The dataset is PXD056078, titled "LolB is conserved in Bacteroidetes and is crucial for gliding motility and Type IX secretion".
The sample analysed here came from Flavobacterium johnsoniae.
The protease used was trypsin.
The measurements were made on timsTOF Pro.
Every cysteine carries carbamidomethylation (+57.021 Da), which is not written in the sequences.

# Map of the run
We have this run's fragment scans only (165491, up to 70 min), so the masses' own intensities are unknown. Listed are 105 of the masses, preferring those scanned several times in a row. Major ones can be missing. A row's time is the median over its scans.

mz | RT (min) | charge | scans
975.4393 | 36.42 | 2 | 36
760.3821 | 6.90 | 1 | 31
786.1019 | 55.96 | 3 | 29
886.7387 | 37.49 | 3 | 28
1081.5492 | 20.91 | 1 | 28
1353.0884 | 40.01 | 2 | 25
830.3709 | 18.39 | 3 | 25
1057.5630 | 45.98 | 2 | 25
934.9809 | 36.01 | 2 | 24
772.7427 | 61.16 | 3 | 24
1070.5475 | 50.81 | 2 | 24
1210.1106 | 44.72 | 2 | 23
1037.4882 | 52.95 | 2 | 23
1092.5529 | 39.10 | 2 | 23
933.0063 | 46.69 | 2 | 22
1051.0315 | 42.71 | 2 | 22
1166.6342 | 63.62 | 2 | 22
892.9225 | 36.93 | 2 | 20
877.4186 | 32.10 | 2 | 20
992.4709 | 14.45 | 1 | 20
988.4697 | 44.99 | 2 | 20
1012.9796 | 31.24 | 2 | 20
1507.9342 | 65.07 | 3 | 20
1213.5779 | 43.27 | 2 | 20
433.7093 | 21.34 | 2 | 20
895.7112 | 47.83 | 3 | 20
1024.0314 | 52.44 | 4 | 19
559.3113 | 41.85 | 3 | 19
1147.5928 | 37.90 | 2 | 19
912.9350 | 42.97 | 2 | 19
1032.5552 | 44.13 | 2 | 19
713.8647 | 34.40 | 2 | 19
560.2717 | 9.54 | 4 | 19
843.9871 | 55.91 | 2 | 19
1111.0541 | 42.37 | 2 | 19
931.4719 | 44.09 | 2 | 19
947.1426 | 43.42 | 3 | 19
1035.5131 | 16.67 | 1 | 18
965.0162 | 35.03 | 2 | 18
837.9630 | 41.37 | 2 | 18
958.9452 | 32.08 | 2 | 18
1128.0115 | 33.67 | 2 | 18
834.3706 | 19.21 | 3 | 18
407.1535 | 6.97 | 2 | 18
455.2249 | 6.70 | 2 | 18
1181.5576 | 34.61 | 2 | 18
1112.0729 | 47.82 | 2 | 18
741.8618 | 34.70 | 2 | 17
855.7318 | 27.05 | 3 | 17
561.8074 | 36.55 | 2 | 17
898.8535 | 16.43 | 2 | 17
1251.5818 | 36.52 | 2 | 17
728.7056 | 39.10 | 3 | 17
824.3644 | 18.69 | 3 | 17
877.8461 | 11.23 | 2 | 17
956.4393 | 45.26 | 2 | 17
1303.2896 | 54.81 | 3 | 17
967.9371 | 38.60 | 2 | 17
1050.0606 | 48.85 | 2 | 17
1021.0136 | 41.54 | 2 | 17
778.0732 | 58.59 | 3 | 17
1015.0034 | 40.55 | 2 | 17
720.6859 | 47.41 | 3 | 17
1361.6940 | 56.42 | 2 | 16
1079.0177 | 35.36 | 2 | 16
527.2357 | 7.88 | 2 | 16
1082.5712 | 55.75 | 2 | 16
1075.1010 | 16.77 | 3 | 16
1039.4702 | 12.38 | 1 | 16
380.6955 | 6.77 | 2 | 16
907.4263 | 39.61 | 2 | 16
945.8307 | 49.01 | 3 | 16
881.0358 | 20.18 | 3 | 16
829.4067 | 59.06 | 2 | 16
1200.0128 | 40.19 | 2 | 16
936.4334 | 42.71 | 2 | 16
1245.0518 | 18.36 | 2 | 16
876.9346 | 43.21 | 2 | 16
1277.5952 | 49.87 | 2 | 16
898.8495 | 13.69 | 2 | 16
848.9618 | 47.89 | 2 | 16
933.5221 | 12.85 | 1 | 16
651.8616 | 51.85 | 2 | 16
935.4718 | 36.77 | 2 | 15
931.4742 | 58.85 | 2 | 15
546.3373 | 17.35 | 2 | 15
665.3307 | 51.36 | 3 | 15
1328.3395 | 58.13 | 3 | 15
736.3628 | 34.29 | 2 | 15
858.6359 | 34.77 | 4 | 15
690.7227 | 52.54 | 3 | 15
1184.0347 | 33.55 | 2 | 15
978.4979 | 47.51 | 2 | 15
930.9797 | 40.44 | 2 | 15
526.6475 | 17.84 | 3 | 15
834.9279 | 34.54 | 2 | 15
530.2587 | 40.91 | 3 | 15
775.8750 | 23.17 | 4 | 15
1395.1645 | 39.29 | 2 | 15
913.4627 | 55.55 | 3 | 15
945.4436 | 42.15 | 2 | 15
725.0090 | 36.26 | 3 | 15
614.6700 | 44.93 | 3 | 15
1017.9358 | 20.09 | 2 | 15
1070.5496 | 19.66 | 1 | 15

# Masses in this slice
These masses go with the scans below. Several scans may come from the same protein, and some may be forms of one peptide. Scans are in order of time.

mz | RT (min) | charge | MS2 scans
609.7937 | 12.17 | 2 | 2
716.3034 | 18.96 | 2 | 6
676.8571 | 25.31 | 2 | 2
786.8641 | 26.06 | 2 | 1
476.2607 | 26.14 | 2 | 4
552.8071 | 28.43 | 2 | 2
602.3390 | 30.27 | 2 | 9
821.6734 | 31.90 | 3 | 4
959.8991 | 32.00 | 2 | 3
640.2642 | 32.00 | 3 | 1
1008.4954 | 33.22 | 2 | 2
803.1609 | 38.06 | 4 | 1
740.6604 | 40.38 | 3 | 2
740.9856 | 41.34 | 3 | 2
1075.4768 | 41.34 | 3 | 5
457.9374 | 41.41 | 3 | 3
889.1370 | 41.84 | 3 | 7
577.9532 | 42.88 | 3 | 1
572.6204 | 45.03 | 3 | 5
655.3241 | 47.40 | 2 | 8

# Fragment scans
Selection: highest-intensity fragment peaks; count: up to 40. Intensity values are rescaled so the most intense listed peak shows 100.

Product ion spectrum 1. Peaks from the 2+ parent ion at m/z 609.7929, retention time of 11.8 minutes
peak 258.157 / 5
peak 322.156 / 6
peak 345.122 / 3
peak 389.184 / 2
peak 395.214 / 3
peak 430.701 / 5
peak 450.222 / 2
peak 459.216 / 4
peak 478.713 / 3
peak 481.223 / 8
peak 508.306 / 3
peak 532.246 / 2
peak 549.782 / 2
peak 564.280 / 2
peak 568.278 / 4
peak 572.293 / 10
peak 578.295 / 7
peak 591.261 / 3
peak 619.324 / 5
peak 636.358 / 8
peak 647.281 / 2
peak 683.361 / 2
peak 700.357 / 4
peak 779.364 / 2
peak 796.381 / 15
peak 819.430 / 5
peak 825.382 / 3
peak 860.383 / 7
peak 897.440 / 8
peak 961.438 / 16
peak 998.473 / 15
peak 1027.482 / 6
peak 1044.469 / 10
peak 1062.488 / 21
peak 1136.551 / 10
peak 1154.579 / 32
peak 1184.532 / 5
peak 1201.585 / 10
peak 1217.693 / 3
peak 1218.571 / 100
Interpreted peaks: 322.156 -> y2 +M[+15.9949]R; 459.216 -> y3 +H; 572.293 -> y4 +L; 700.357 -> y5 +Q; 860.383 -> y6 +C; 430.701 -> y6^2; 961.438 -> y7 +T; 481.223 -> y7^2; 1062.488 -> y8 +T; 647.281 -> b6; 897.440 -> b8 +LH; 1044.469 -> b9 +M[+15.9949]; 258.157 -> y2-CH4SO; 395.214 -> y3-CH4SO; 636.358 -> y5-CH4SO; 1218.571 -> prec
Top candidate: GVTTCQLHM[+15.9949]R (near certain)
Protein: Succinate dehydrogenase / fumarate reductase iron-sulfur subunit (SAMN05444388_109144, A0A1M6NXJ4)

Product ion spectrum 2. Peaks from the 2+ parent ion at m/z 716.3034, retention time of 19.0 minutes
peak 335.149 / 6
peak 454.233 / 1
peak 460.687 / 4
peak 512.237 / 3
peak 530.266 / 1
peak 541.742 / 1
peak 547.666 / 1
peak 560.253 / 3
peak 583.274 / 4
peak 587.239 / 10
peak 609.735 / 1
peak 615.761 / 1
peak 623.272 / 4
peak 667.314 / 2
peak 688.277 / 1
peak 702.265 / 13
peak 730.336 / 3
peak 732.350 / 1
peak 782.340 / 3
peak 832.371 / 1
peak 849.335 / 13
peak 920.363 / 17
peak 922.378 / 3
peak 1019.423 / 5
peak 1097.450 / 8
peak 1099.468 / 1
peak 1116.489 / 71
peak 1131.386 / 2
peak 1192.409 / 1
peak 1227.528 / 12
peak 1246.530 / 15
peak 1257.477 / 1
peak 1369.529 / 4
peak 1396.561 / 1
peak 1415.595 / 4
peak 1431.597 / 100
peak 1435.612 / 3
Interpreted peaks: 335.149 -> y2 +CR; 587.239 -> y4 +HD; 702.265 -> y5 +D; 849.335 -> y6 +F; 920.363 -> y7 +A; 460.687 -> y7^2; 1019.423 -> y8 +V; 1116.489 -> y9 +P; 623.272 -> y10^2 +E; 512.237 -> b5; 583.274 -> b6 +A; 730.336 -> b7 +F; 1097.450 -> b10 +DHD; 1257.477 -> b11 +C; 1099.468 -> y9-NH3; 1227.528 -> y10-H2O; 1431.597 -> prec
Top candidate: GEEPVAFDHDCR (near certain)
Protein: Succinate dehydrogenase / fumarate reductase iron-sulfur subunit (SAMN05444388_109144, A0A1M6NXJ4)

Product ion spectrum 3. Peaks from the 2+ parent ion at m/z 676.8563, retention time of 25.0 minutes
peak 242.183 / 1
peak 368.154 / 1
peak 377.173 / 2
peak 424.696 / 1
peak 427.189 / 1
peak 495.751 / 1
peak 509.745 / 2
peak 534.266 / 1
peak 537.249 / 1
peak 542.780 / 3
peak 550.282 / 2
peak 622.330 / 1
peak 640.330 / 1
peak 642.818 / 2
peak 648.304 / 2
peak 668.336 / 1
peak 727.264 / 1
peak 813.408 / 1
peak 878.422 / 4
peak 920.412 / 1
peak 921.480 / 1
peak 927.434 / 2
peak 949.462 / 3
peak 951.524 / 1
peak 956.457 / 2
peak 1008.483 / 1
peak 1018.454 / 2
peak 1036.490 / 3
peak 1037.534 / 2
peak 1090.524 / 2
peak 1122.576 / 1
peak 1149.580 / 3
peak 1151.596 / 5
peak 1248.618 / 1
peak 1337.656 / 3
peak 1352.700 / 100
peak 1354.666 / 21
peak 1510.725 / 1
Interpreted peaks: 951.524 -> y9; 878.422 -> b7; 949.462 -> b8 +A; 1036.490 -> b9 +S; 1149.580 -> b10 +L; 509.745 -> b9-H2O^2; 668.336 -> prec-NH3^2; 1352.700 -> prec
Top candidate: MNREYLAASLKG (very likely)
Protein: Succinate dehydrogenase / fumarate reductase iron-sulfur subunit (SAMN05444388_109144, A0A1M6NXJ4)

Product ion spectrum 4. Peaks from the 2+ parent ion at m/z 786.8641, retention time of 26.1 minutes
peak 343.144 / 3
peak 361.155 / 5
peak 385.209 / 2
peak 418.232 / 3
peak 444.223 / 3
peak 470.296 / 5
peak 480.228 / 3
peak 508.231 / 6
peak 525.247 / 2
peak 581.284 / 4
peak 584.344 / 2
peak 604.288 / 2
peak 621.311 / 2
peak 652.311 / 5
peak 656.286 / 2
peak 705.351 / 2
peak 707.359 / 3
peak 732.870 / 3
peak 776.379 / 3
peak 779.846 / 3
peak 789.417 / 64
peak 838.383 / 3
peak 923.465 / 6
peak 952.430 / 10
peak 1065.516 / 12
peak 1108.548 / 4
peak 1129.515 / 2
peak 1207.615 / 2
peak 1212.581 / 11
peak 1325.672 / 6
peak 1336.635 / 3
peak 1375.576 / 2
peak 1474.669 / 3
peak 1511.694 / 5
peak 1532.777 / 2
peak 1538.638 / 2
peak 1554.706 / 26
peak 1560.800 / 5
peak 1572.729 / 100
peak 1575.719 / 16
Interpreted peaks: 444.223 -> y4; 581.284 -> y5 +H; 652.311 -> y6 +A; 838.383 -> y8 +GE; 952.430 -> y9 +N; 1065.516 -> y10 +I; 1212.581 -> y11 +F; 1325.672 -> y12 +L; 361.155 -> b3 +CSL; 508.231 -> b4 +F; 621.311 -> b5 +I; 1129.515 -> b10; 343.144 -> b3-H2O; 480.228 -> a4; 1572.729 -> prec
Top candidate: CSLFINGEAHGPDR (near certain)
Protein: Succinate dehydrogenase / fumarate reductase iron-sulfur subunit (SAMN05444388_109144, A0A1M6NXJ4)

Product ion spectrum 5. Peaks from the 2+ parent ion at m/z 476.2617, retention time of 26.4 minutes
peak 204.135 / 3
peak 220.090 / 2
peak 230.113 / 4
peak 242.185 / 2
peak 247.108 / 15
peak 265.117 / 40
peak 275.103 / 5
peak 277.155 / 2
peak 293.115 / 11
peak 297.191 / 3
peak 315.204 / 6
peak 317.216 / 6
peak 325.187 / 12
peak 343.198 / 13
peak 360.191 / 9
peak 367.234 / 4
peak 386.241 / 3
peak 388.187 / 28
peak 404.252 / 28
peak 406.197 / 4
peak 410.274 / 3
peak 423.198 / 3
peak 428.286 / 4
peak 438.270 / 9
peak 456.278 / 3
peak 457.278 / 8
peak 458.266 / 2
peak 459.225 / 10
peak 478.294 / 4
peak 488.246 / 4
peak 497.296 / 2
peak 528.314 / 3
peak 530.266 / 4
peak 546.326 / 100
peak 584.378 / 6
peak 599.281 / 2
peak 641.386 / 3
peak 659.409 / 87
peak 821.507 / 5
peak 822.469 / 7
Interpreted peaks: 204.135 -> y2 +KG; 317.216 -> y3 +L; 404.252 -> y4 +S; 546.326 -> y6 +AA; 659.409 -> y7 +L; 822.469 -> y8 +Y; 293.115 -> b2 +EY; 406.197 -> b3 +L; 386.241 -> y4-H2O; 457.278 -> y5-H2O; 458.266 -> y5-NH3; 528.314 -> y6-H2O; 275.103 -> b2-H2O; 388.187 -> b3-H2O; 459.225 -> b4-H2O; 530.266 -> b5-H2O; 265.117 -> a2; 230.113 -> internal AAS; 242.185 -> internal LK; 277.155 -> internal YL; 343.198 -> internal LAAS
Top candidate: EYLAASLKG (near certain)
Protein: Succinate dehydrogenase / fumarate reductase iron-sulfur subunit (SAMN05444388_109144, A0A1M6NXJ4)

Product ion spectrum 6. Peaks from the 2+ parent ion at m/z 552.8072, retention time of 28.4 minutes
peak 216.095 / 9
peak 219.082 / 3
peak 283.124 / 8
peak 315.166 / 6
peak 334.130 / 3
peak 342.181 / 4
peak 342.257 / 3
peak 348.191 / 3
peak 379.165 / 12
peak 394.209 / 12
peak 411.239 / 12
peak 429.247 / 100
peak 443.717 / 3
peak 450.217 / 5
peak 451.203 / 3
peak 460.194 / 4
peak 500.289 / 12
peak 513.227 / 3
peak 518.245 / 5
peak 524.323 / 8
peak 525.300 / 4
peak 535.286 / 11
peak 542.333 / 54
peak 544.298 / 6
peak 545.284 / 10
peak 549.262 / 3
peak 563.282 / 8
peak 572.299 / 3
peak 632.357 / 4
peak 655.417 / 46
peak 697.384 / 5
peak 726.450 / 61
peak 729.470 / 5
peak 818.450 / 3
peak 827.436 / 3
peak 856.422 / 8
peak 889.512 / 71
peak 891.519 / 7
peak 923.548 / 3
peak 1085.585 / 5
Interpreted peaks: 429.247 -> y4; 542.333 -> y5 +L; 655.417 -> y6 +L; 726.450 -> y7 +A; 889.512 -> y8 +Y; 216.095 -> b2 +SQ; 379.165 -> b3 +Y; 563.282 -> b5 +AL; 315.166 -> y3-NH3; 411.239 -> y4-H2O; 525.300 -> y5-NH3; 535.286 -> a5; 544.298 -> prec-NH3^2; 348.191 -> internal YAL
Top candidate: SQYALLPQGK (near certain)
Protein: Succinate dehydrogenase / fumarate reductase iron-sulfur subunit (SAMN05444388_109144, A0A1M6NXJ4)

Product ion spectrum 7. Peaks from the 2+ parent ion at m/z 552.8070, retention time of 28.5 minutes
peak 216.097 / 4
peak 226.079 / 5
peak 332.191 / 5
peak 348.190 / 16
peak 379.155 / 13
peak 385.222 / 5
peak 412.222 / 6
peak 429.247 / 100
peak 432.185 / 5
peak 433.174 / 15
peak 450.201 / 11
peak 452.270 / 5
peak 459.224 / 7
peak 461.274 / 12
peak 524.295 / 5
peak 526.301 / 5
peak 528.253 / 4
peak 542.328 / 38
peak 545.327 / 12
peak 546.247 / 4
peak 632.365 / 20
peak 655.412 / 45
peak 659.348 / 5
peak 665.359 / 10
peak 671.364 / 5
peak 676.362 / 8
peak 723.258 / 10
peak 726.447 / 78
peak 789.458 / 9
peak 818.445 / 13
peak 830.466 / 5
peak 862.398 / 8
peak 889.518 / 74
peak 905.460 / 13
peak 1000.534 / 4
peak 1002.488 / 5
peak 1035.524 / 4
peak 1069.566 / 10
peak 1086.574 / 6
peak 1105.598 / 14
Same precursor as scan 6 and at about the same time. The peaks in common include scan 6's b2, b3, y4, y5, y6, y7 and y8.
Interpreted peaks: 332.191 -> y3 +QGK; 429.247 -> y4 +P; 542.328 -> y5 +L; 655.412 -> y6 +L; 726.447 -> y7 +A; 889.518 -> y8 +Y; 216.097 -> b2 +SQ; 379.155 -> b3 +Y; 450.201 -> b4 +A; 676.362 -> b6 +LL; 412.222 -> y4-NH3; 1000.534 -> y9-NH3; 432.185 -> b4-H2O; 433.174 -> b4-NH3; 546.247 -> b5-NH3; 659.348 -> b6-NH3; 348.190 -> internal YAL; 461.274 -> internal YALL
Top candidate: SQYALLPQGK (near certain)
Protein: Succinate dehydrogenase / fumarate reductase iron-sulfur subunit (SAMN05444388_109144, A0A1M6NXJ4)

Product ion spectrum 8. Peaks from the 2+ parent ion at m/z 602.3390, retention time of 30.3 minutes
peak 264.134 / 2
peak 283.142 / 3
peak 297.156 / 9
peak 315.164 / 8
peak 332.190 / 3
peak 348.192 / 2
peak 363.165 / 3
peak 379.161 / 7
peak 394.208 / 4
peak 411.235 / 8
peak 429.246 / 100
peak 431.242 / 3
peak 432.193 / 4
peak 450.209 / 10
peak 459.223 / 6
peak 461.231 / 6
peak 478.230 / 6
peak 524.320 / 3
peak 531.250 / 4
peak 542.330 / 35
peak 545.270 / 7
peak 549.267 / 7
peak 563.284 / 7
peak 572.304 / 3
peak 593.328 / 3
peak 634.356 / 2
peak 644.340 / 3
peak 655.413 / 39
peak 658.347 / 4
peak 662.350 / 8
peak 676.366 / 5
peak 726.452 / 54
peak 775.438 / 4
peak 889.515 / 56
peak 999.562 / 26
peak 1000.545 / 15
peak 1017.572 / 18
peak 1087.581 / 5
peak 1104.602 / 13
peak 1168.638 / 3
Compared with scan 6, this peptide measures about 99.06 Da heavier. Recurring here: scan 6's y4, y5, y6, y7 and y8. Shifted by that mass: that scan's b2 to 315.164 (b3 here), b3 to 478.230 (b4 here), b5 to 662.350 (b6 here).
Interpreted peaks: 332.190 -> y3 +QGK; 429.246 -> y4 +P; 542.330 -> y5 +L; 655.413 -> y6 +L; 726.452 -> y7 +A; 889.515 -> y8 +Y; 1017.572 -> y9 +Q; 1104.602 -> y10 +S; 315.164 -> b3 +VSQ; 478.230 -> b4 +Y; 549.267 -> b5 +A; 662.350 -> b6 +L; 775.438 -> b7 +L; 1000.545 -> b9 +PQ; 411.235 -> y4-H2O; 1087.581 -> y10-NH3; 297.156 -> b3-H2O; 644.340 -> b6-H2O; 634.356 -> a6; 283.142 -> internal PQG; 348.192 -> internal YAL; 363.165 -> internal QYA; 379.161 -> internal SQY
Top candidate: VSQYALLPQGK (near certain)
Protein: Succinate dehydrogenase / fumarate reductase iron-sulfur subunit (SAMN05444388_109144, A0A1M6NXJ4)

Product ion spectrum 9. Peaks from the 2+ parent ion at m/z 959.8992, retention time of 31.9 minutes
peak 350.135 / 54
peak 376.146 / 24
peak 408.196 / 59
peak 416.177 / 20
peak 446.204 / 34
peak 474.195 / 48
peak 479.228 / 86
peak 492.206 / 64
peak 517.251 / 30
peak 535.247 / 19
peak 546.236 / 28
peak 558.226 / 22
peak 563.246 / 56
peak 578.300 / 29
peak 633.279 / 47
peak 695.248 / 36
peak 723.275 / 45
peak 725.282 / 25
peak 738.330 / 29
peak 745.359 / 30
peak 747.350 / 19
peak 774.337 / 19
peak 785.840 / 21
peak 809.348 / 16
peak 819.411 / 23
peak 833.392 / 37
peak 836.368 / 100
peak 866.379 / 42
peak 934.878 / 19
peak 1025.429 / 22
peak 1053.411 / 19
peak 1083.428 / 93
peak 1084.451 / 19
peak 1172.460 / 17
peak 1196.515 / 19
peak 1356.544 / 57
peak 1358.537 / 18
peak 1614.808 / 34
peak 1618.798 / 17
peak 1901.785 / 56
Interpreted peaks: 408.196 -> y3 +TCK; 479.228 -> y4 +A; 578.300 -> y5 +V; 738.330 -> y6 +C; 866.379 -> y8 +GA; 1083.428 -> y10 +GC; 1196.515 -> y11 +I; 1356.544 -> y12 +C; 350.135 -> b3 +SFD; 492.206 -> b5 +AA; 563.246 -> b6 +A; 723.275 -> b7 +C; 836.368 -> b8 +I; 1053.411 -> b10 +GC; 474.195 -> b5-H2O; 535.247 -> a6
Top candidate: SFDAAACIGCGACVATCK (near certain)
Protein: Succinate dehydrogenase / fumarate reductase iron-sulfur subunit (SAMN05444388_109144, A0A1M6NXJ4)

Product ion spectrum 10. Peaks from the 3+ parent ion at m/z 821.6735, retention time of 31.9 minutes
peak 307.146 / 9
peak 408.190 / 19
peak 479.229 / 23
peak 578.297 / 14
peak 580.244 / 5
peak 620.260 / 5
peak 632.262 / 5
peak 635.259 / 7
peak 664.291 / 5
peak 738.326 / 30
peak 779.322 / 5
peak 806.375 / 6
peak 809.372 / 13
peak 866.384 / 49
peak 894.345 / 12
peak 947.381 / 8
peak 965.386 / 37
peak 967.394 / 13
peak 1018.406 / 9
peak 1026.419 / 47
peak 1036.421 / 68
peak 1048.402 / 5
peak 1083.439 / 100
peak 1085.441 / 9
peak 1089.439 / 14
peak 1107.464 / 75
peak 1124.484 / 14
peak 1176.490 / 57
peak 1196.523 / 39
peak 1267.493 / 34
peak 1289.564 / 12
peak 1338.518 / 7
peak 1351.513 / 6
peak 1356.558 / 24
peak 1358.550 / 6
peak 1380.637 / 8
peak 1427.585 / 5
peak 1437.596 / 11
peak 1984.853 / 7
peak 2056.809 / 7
Relative to scan 9, this peptide measures about 544.21 Da heavier. Shared peaks include that scan's y3, y4, y5, y6, y8, y10, y11 and y12. Moved by the same mass: that scan's b3 to 894.345 (b8 here), b5 to 1036.421 (b10 here), b6 to 1107.464 (b11 here), b7 to 1267.493 (b12 here).
Interpreted peaks: 307.146 -> y2 +CK; 408.190 -> y3 +T; 479.229 -> y4 +A; 578.297 -> y5 +V; 738.326 -> y6 +C; 809.372 -> y7 +A; 866.384 -> y8 +G; 1026.419 -> y9 +C; 1083.439 -> y10 +G; 1196.523 -> y11 +I; 1356.558 -> y12 +C; 1427.585 -> y13 +A; 632.262 -> b6; 779.322 -> b7 +F; 894.345 -> b8 +D; 965.386 -> b9 +A; 1036.421 -> b10 +A; 1107.464 -> b11 +A; 1267.493 -> b12 +C; 1437.596 -> b14 +IG; 947.381 -> b9-H2O; 1018.406 -> b10-H2O; 1089.439 -> b11-H2O
Top candidate: DDADKSFDAAACIGCGACVATCK (near certain)
Protein: Succinate dehydrogenase / fumarate reductase iron-sulfur subunit (SAMN05444388_109144, A0A1M6NXJ4)

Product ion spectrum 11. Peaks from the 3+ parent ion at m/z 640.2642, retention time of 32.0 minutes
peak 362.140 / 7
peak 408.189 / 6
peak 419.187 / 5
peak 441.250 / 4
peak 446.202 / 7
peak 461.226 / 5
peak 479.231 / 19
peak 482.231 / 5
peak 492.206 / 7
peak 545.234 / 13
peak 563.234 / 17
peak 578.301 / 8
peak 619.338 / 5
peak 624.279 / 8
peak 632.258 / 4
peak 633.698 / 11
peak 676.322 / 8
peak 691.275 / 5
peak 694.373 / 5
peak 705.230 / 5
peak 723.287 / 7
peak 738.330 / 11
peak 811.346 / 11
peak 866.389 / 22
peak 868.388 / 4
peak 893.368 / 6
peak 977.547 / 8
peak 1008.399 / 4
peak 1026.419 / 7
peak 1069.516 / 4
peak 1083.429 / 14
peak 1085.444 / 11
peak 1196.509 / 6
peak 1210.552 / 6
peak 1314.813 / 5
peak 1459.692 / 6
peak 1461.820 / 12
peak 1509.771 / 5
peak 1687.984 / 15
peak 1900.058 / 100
Same neutral mass as scan 9, in a different charge state and at about the same time. The peaks in common include scan 9's b7, y3, y4, y5, y6, y8, y10 and y11.
Interpreted peaks: 408.189 -> y3 +TCK; 479.231 -> y4 +A; 578.301 -> y5 +V; 738.330 -> y6 +C; 866.389 -> y8 +GA; 1026.419 -> y9 +C; 1083.429 -> y10 +G; 1196.509 -> y11 +I; 492.206 -> b5; 723.287 -> b7 +AC; 893.368 -> b9 +IG; 461.226 -> y4-H2O; 1008.399 -> y9-H2O; 545.234 -> b6-H2O
Top candidate: SFDAAACIGCGACVATCK (near certain)
Protein: Succinate dehydrogenase / fumarate reductase iron-sulfur subunit (SAMN05444388_109144, A0A1M6NXJ4)

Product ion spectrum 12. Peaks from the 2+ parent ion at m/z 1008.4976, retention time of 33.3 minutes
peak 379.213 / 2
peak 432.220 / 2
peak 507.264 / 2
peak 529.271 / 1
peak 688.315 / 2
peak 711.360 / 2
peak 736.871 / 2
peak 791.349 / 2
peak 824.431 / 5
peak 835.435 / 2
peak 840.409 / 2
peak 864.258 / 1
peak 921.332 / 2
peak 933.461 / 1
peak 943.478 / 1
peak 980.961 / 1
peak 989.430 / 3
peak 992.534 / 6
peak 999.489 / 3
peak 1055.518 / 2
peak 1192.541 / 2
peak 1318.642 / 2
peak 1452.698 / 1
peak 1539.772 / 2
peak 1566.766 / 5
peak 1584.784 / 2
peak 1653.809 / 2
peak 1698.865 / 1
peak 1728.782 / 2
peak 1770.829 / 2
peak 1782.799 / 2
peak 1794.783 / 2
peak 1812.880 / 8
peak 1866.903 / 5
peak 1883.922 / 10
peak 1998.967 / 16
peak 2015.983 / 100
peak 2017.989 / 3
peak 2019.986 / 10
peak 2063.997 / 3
Interpreted peaks: 791.349 -> y8; 1192.541 -> y12; 1452.698 -> y14 +FI; 1566.766 -> y16 +GG; 379.213 -> b3 +IQH; 507.264 -> b5 +AG; 711.360 -> b7 +GF; 824.431 -> b8 +I; 1584.784 -> b16; 1812.880 -> b18 +ID; 1883.922 -> b19 +A; 989.430 -> y10-NH3; 992.534 -> b10-H2O; 1866.903 -> b19-NH3; 933.461 -> b19-H2O^2; 999.489 -> prec-H2O^2; 2015.983 -> prec
Top candidate: IQHAGGFISVNTSGNTIDAN (near certain)
Protein: Succinate dehydrogenase / fumarate reductase iron-sulfur subunit (SAMN05444388_109144, A0A1M6NXJ4)

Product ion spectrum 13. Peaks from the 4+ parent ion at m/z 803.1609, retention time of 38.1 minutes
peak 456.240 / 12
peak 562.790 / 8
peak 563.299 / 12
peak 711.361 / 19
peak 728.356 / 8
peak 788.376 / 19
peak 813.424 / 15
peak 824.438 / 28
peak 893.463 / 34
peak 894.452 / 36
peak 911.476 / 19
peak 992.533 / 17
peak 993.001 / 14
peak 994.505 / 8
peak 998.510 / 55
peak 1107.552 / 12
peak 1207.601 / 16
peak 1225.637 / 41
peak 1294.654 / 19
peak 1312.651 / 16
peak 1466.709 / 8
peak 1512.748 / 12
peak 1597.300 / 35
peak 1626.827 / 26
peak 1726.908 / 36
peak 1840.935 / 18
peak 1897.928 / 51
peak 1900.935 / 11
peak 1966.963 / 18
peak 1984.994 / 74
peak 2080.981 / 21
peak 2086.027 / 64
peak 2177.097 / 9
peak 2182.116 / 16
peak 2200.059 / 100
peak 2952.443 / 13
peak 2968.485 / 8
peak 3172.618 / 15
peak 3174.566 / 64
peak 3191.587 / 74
Compared with scan 12, this peptide measures about 1193.63 Da heavier. Recurring here: scan 12's b7 and b8. Moved by the same mass: that scan's y8 to 1984.994 (y19 here).
Interpreted peaks: 788.376 -> y7; 998.510 -> y9 +PI; 1512.748 -> y14; 813.424 -> y15^2 +I; 1726.908 -> y16 +T; 1840.935 -> y17 +N; 1897.928 -> y18 +G; 1984.994 -> y19 +S; 993.001 -> y19^2; 2086.027 -> y20 +T; 2200.059 -> y21 +N; 2968.485 -> y29; 711.361 -> b7; 824.438 -> b8 +I; 911.476 -> b9 +S; 456.240 -> b9^2; 562.790 -> b11^2 +VN; 1225.637 -> b12 +T; 1312.651 -> b13 +S; 1966.963 -> y19-H2O; 893.463 -> b9-H2O; 894.452 -> b9-NH3; 992.533 -> b10-H2O; 1107.552 -> b11-NH3; 1207.601 -> b12-H2O; 1294.654 -> b13-H2O; 1466.709 -> b15-NH3; 2080.981 -> b21-H2O
Top candidate: IQHAGGFISVNTSGNTIDANTIPIPKDDADK (very likely)
Protein: Succinate dehydrogenase / fumarate reductase iron-sulfur subunit (SAMN05444388_109144, A0A1M6NXJ4)

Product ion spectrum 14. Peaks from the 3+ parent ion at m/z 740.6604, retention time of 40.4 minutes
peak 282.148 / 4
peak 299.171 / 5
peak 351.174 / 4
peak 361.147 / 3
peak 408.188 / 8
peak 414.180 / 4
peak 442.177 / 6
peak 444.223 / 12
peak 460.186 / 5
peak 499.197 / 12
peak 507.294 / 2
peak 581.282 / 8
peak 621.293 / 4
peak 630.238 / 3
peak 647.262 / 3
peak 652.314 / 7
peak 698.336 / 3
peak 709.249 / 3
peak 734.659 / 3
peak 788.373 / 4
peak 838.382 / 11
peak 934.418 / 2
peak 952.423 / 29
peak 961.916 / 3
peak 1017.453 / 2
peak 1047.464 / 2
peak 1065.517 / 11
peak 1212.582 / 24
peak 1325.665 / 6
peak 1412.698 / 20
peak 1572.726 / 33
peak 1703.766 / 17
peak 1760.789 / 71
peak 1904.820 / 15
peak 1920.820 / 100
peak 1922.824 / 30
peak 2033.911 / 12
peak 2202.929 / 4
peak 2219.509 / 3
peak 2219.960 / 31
Against scan 4, this peptide measures about 647.25 Da heavier. Shared peaks include scan 4's y4, y5, y6, y8, y9, y10, y11 and y12.
Interpreted peaks: 444.223 -> y4; 581.282 -> y5 +H; 652.314 -> y6 +A; 838.382 -> y8 +GE; 952.423 -> y9 +N; 1065.517 -> y10 +I; 1212.582 -> y11 +F; 1325.665 -> y12 +L; 1412.698 -> y13 +S; 1572.726 -> y14 +C; 1703.766 -> y15 +M; 1760.789 -> y16 +G; 1920.820 -> y17 +C; 2033.911 -> y18 +I; 1017.453 -> y18^2; 460.186 -> b4; 934.418 -> y9-H2O; 698.336 -> y13-NH3^2; 282.148 -> b3-H2O; 442.177 -> b4-H2O; 499.197 -> b5-H2O; 630.238 -> b6-H2O; 734.659 -> prec-H2O^3; 2219.960 -> prec
Top candidate: EGICGMCSLFINGEAHGPDR (near certain)
Protein: Succinate dehydrogenase / fumarate reductase iron-sulfur subunit (SAMN05444388_109144, A0A1M6NXJ4)

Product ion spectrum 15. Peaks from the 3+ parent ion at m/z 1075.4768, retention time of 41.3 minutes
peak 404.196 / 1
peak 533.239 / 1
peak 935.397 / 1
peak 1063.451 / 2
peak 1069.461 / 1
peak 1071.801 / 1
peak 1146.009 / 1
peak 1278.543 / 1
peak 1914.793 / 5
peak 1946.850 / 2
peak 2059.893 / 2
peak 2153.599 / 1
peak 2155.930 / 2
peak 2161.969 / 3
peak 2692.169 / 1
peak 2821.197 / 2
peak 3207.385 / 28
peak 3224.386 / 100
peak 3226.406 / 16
Interpreted peaks: 404.196 -> y3 +CPK; 533.239 -> y4 +E; 935.397 -> y7 +CEI; 1063.451 -> y9 +GA; 1278.543 -> y11 +NT; 1914.793 -> y17; 1946.850 -> b17; 2161.969 -> b19 +NT; 2692.169 -> b24; 2821.197 -> b25 +E; 1069.461 -> prec-H2O^3; 3224.386 -> prec
Top candidate: VLNMVHQMDLEGFGNCTNTGACEIECPK (toss-up)
Protein: Succinate dehydrogenase / fumarate reductase iron-sulfur subunit (SAMN05444388_109144, A0A1M6NXJ4), if the peptide is right

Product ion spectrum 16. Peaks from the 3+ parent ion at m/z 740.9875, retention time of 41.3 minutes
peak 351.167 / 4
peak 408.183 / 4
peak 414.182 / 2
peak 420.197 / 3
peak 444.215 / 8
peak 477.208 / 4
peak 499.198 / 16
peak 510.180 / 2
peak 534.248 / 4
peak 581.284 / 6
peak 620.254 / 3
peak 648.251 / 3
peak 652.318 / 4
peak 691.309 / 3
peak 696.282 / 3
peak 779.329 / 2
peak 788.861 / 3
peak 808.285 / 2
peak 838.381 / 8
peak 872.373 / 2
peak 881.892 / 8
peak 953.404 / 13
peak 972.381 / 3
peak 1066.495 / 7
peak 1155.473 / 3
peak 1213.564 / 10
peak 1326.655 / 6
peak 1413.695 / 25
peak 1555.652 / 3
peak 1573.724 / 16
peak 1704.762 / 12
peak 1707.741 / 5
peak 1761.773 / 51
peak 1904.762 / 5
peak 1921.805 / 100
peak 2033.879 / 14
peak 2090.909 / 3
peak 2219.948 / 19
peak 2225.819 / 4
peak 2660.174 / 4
Against scan 14, this peptide measures about 0.98 Da heavier. The peaks in common include that scan's y4, y5, y6 and y8. Moved by the same mass: that scan's y9 to 953.404, y10 to 1066.495, y11 to 1213.564, y12 to 1326.655, y13 to 1413.695.
Interpreted peaks: 444.215 -> y4; 581.284 -> y5 +H; 652.318 -> y6 +A; 838.381 -> y8 +GE; 953.404 -> y9 +N[+0.9840]; 477.208 -> y9^2; 1066.495 -> y10 +I; 1213.564 -> y11 +F; 1326.655 -> y12 +L; 1413.695 -> y13 +S; 1573.724 -> y14 +C; 1704.762 -> y15 +M; 1761.773 -> y16 +G; 1921.805 -> y17 +C; 648.251 -> b6; 808.285 -> b7 +C; 1155.473 -> b10 +SLF; 872.373 -> y16-H2O^2; 1904.762 -> y17-NH3; 499.198 -> b5-H2O; 620.254 -> a6
Top candidate: EGICGMCSLFIN[+0.9840]GEAHGPDR (near certain)
Protein: Succinate dehydrogenase / fumarate reductase iron-sulfur subunit (SAMN05444388_109144, A0A1M6NXJ4)

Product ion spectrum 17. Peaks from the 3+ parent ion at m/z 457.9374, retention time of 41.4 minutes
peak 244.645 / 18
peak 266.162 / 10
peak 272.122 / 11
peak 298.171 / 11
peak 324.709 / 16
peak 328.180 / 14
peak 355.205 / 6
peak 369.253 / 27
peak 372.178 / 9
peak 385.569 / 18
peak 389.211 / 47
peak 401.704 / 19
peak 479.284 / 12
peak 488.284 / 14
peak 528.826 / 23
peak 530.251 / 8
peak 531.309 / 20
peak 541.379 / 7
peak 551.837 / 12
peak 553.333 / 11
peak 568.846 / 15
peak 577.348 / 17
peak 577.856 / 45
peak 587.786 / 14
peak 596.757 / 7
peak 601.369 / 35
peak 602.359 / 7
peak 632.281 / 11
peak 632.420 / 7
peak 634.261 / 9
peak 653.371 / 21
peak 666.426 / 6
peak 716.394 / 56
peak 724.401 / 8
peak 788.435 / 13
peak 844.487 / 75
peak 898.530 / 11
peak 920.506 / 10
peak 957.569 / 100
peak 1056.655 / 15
Interpreted peaks: 389.211 -> y3 +VDR; 488.284 -> y4 +V; 244.645 -> y4^2; 601.369 -> y5 +L; 716.394 -> y6 +D; 844.487 -> y7 +K; 957.569 -> y8 +I; 479.284 -> y8^2; 1056.655 -> y9 +V; 528.826 -> y9^2; 577.348 -> y10^2 +P; 568.846 -> y10-NH3^2; 553.333 -> internal PVIKD
Top candidate: AFPVIKDLVVDR (near certain)
Protein: Succinate dehydrogenase / fumarate reductase iron-sulfur subunit (SAMN05444388_109144, A0A1M6NXJ4)

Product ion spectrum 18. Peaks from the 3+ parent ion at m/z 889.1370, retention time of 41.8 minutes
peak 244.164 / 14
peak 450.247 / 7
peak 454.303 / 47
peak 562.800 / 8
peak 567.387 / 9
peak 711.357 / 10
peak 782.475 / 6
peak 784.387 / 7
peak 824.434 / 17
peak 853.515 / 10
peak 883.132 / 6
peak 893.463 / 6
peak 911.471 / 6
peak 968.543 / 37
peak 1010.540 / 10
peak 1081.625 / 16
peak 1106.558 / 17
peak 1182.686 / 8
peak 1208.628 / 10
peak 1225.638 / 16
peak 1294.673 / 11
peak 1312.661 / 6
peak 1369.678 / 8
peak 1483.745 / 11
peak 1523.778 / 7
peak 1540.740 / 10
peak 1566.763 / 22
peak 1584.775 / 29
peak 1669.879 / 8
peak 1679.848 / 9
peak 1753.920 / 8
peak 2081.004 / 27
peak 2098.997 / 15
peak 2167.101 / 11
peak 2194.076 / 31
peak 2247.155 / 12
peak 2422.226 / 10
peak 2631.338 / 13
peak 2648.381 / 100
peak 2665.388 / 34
Compared with scan 13, the neutral mass is about 544.23 Da lighter. The peaks in common include scan 13's b7, b8, b9, b11^2, b12 and b13. Shifted by that mass: that scan's y14 to 968.543 (y9 here), y16 to 1182.686 (y11 here).
Interpreted peaks: 244.164 -> y2 +PK; 454.303 -> y4 +PI; 567.387 -> y5 +I; 782.475 -> y7 +NT; 853.515 -> y8 +A; 968.543 -> y9 +D; 1081.625 -> y10 +I; 1182.686 -> y11 +T; 450.247 -> b4; 711.357 -> b7 +GGF; 824.434 -> b8 +I; 911.471 -> b9 +S; 1010.540 -> b10 +V; 562.800 -> b11^2 +N; 1225.638 -> b12 +T; 1312.661 -> b13 +S; 1369.678 -> b14 +G; 1483.745 -> b15 +N; 1584.775 -> b16 +T; 2098.997 -> b21; 1106.558 -> b22^2 +I; 2422.226 -> b24 +PI; 893.463 -> b9-H2O; 1294.673 -> b13-H2O; 1566.763 -> b16-H2O; 784.387 -> b16-NH3^2; 1679.848 -> b17-H2O; 2081.004 -> b21-H2O; 2194.076 -> b22-H2O; 883.132 -> prec-H2O^3; 2665.388 -> prec
Top candidate: IQHAGGFISVNTSGNTIDANTIPIPK (near certain)
Protein: Succinate dehydrogenase / fumarate reductase iron-sulfur subunit (SAMN05444388_109144, A0A1M6NXJ4)

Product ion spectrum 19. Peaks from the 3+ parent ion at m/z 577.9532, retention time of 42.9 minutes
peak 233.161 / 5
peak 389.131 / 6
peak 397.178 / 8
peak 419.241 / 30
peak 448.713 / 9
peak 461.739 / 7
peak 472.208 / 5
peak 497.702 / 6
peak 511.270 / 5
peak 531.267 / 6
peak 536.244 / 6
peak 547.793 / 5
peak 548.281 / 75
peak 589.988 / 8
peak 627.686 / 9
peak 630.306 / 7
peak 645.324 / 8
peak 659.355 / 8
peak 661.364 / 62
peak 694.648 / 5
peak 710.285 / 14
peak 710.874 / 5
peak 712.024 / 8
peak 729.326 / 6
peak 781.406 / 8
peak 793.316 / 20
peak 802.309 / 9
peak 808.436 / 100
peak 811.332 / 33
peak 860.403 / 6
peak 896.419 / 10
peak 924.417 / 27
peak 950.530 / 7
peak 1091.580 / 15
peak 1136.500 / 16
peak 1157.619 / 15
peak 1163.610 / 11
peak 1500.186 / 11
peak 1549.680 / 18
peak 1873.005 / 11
Interpreted peaks: 419.241 -> y3 +PFR; 548.281 -> y4 +E; 661.364 -> y5 +I; 808.436 -> y6 +F; 710.285 -> b6; 811.332 -> b7 +T; 924.417 -> b8 +I; 536.244 -> b9^2 +F; 793.316 -> b7-H2O; 896.419 -> a8; 389.131 -> internal DGDT
Top candidate: M[+15.9949]FKDGDTIFIEPFR (very likely)
Protein: Succinate dehydrogenase / fumarate reductase iron-sulfur subunit (SAMN05444388_109144, A0A1M6NXJ4)

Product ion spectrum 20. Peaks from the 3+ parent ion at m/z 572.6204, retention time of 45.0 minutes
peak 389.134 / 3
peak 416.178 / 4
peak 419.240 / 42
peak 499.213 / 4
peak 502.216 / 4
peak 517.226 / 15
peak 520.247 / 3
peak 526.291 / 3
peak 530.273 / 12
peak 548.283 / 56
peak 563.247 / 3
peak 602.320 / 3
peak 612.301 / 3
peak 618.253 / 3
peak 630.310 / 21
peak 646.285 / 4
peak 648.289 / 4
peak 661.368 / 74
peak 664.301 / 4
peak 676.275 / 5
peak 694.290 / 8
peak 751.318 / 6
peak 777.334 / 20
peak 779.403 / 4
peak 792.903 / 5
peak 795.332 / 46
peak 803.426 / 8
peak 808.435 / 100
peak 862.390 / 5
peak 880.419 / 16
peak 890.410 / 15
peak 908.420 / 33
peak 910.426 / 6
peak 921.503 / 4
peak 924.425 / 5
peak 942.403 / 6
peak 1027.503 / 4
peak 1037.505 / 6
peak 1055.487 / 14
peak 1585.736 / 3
Against scan 19, the neutral mass is about 16.00 Da lighter. The peaks in common include scan 19's y3, y4, y5 and y6. Shifted by that mass: that scan's b6 to 694.290, b7 to 795.332, b8 to 908.420.
Interpreted peaks: 419.240 -> y3 +PFR; 548.283 -> y4 +E; 661.368 -> y5 +I; 808.435 -> y6 +F; 792.903 -> y13^2; 694.290 -> b6; 795.332 -> b7 +T; 908.420 -> b8 +I; 1055.487 -> b9 +F; 530.273 -> y4-H2O; 676.275 -> b6-H2O; 890.410 -> b8-H2O; 880.419 -> a8; 416.178 -> internal KDGD
Top candidate: MFKDGDTIFIEPFR (near certain)
Protein: Succinate dehydrogenase / fumarate reductase iron-sulfur subunit (SAMN05444388_109144, A0A1M6NXJ4)

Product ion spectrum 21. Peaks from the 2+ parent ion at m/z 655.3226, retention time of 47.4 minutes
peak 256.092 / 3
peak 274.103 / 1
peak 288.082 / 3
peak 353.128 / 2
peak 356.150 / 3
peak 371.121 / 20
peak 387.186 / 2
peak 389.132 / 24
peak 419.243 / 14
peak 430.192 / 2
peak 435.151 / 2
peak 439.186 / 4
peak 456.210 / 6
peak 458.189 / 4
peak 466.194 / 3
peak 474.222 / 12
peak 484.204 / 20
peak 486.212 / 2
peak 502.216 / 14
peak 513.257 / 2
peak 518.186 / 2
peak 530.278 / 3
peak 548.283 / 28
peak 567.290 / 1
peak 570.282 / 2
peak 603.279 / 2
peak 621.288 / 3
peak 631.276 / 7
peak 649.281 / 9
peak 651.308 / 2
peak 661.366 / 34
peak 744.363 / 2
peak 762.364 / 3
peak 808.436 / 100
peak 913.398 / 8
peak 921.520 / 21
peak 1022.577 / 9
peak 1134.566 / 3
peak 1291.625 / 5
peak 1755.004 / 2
Relative to scan 20, this peptide measures about 406.21 Da lighter. The peaks in common include that scan's y3, y4, y5 and y6. Shifted by that mass: scan 20's b6 to 288.082 (b3 here), b7 to 389.132 (b4 here), b8 to 502.216 (b5 here), b9 to 649.281 (b6 here).
Interpreted peaks: 419.243 -> y3 +PFR; 548.283 -> y4 +E; 661.366 -> y5 +I; 808.436 -> y6 +F; 921.520 -> y7 +I; 1022.577 -> y8 +T; 288.082 -> b3 +DGD; 389.132 -> b4 +T; 502.216 -> b5 +I; 649.281 -> b6 +F; 762.364 -> b7 +I; 530.278 -> y4-H2O; 371.121 -> b4-H2O; 484.204 -> b5-H2O; 631.276 -> b6-H2O; 744.363 -> b7-H2O; 474.222 -> a5; 621.288 -> a6; 256.092 -> internal GDT-H2O; 274.103 -> internal GDT; 387.186 -> internal GDTI
Top candidate: DGDTIFIEPFR (near certain)
Protein: Succinate dehydrogenase / fumarate reductase iron-sulfur subunit (SAMN05444388_109144, A0A1M6NXJ4)

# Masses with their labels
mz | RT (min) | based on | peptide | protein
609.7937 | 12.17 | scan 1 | GVTTCQLHM[+15.9949]R | Succinate dehydrogenase / fumarate reductase iron-sulfur subunit (A0A1M6NXJ4)
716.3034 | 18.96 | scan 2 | GEEPVAFDHDCR | Succinate dehydrogenase / fumarate reductase iron-sulfur subunit (A0A1M6NXJ4)
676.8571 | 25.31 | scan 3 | MNREYLAASLKG | Succinate dehydrogenase / fumarate reductase iron-sulfur subunit (A0A1M6NXJ4)
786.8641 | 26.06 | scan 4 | CSLFINGEAHGPDR | Succinate dehydrogenase / fumarate reductase iron-sulfur subunit (A0A1M6NXJ4)
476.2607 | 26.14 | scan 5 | EYLAASLKG | Succinate dehydrogenase / fumarate reductase iron-sulfur subunit (A0A1M6NXJ4)
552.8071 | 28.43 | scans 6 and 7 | SQYALLPQGK | Succinate dehydrogenase / fumarate reductase iron-sulfur subunit (A0A1M6NXJ4)
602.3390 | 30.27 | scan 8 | VSQYALLPQGK | Succinate dehydrogenase / fumarate reductase iron-sulfur subunit (A0A1M6NXJ4)
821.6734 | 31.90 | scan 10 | DDADKSFDAAACIGCGACVATCK | Succinate dehydrogenase / fumarate reductase iron-sulfur subunit (A0A1M6NXJ4)
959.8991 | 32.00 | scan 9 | SFDAAACIGCGACVATCK | Succinate dehydrogenase / fumarate reductase iron-sulfur subunit (A0A1M6NXJ4)
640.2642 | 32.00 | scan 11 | SFDAAACIGCGACVATCK | Succinate dehydrogenase / fumarate reductase iron-sulfur subunit (A0A1M6NXJ4)
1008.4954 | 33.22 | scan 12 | IQHAGGFISVNTSGNTIDAN | Succinate dehydrogenase / fumarate reductase iron-sulfur subunit (A0A1M6NXJ4)
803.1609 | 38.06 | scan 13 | IQHAGGFISVNTSGNTIDANTIPIPKDDADK | Succinate dehydrogenase / fumarate reductase iron-sulfur subunit (A0A1M6NXJ4)
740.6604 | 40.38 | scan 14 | EGICGMCSLFINGEAHGPDR | Succinate dehydrogenase / fumarate reductase iron-sulfur subunit (A0A1M6NXJ4)
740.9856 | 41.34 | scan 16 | EGICGMCSLFIN[+0.9840]GEAHGPDR | Succinate dehydrogenase / fumarate reductase iron-sulfur subunit (A0A1M6NXJ4)
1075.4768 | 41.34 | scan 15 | VLNMVHQMDLEGFGNCTNTGACEIECPK (uncertain) | Succinate dehydrogenase / fumarate reductase iron-sulfur subunit (A0A1M6NXJ4), if the peptide is right
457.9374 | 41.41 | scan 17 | AFPVIKDLVVDR | Succinate dehydrogenase / fumarate reductase iron-sulfur subunit (A0A1M6NXJ4)
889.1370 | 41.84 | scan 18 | IQHAGGFISVNTSGNTIDANTIPIPK | Succinate dehydrogenase / fumarate reductase iron-sulfur subunit (A0A1M6NXJ4)
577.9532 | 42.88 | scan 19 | M[+15.9949]FKDGDTIFIEPFR | Succinate dehydrogenase / fumarate reductase iron-sulfur subunit (A0A1M6NXJ4)
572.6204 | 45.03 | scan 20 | MFKDGDTIFIEPFR | Succinate dehydrogenase / fumarate reductase iron-sulfur subunit (A0A1M6NXJ4)
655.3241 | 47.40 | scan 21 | DGDTIFIEPFR | Succinate dehydrogenase / fumarate reductase iron-sulfur subunit (A0A1M6NXJ4)

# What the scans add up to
- Scans 1, 2, 3, 4, 5, 6, 7, 8, 9, 10, 11, 12, 13, 14, 16, 17, 18, 19, 20 and 21: 16 peptides of Succinate dehydrogenase / fumarate reductase iron-sulfur subunit (SAMN05444388_109144, A0A1M6NXJ4). These scans cover residues 48-103, 106-117, 123-171, 183-193 and 237-248 of its 248 residues. Scan 15 may belong here too.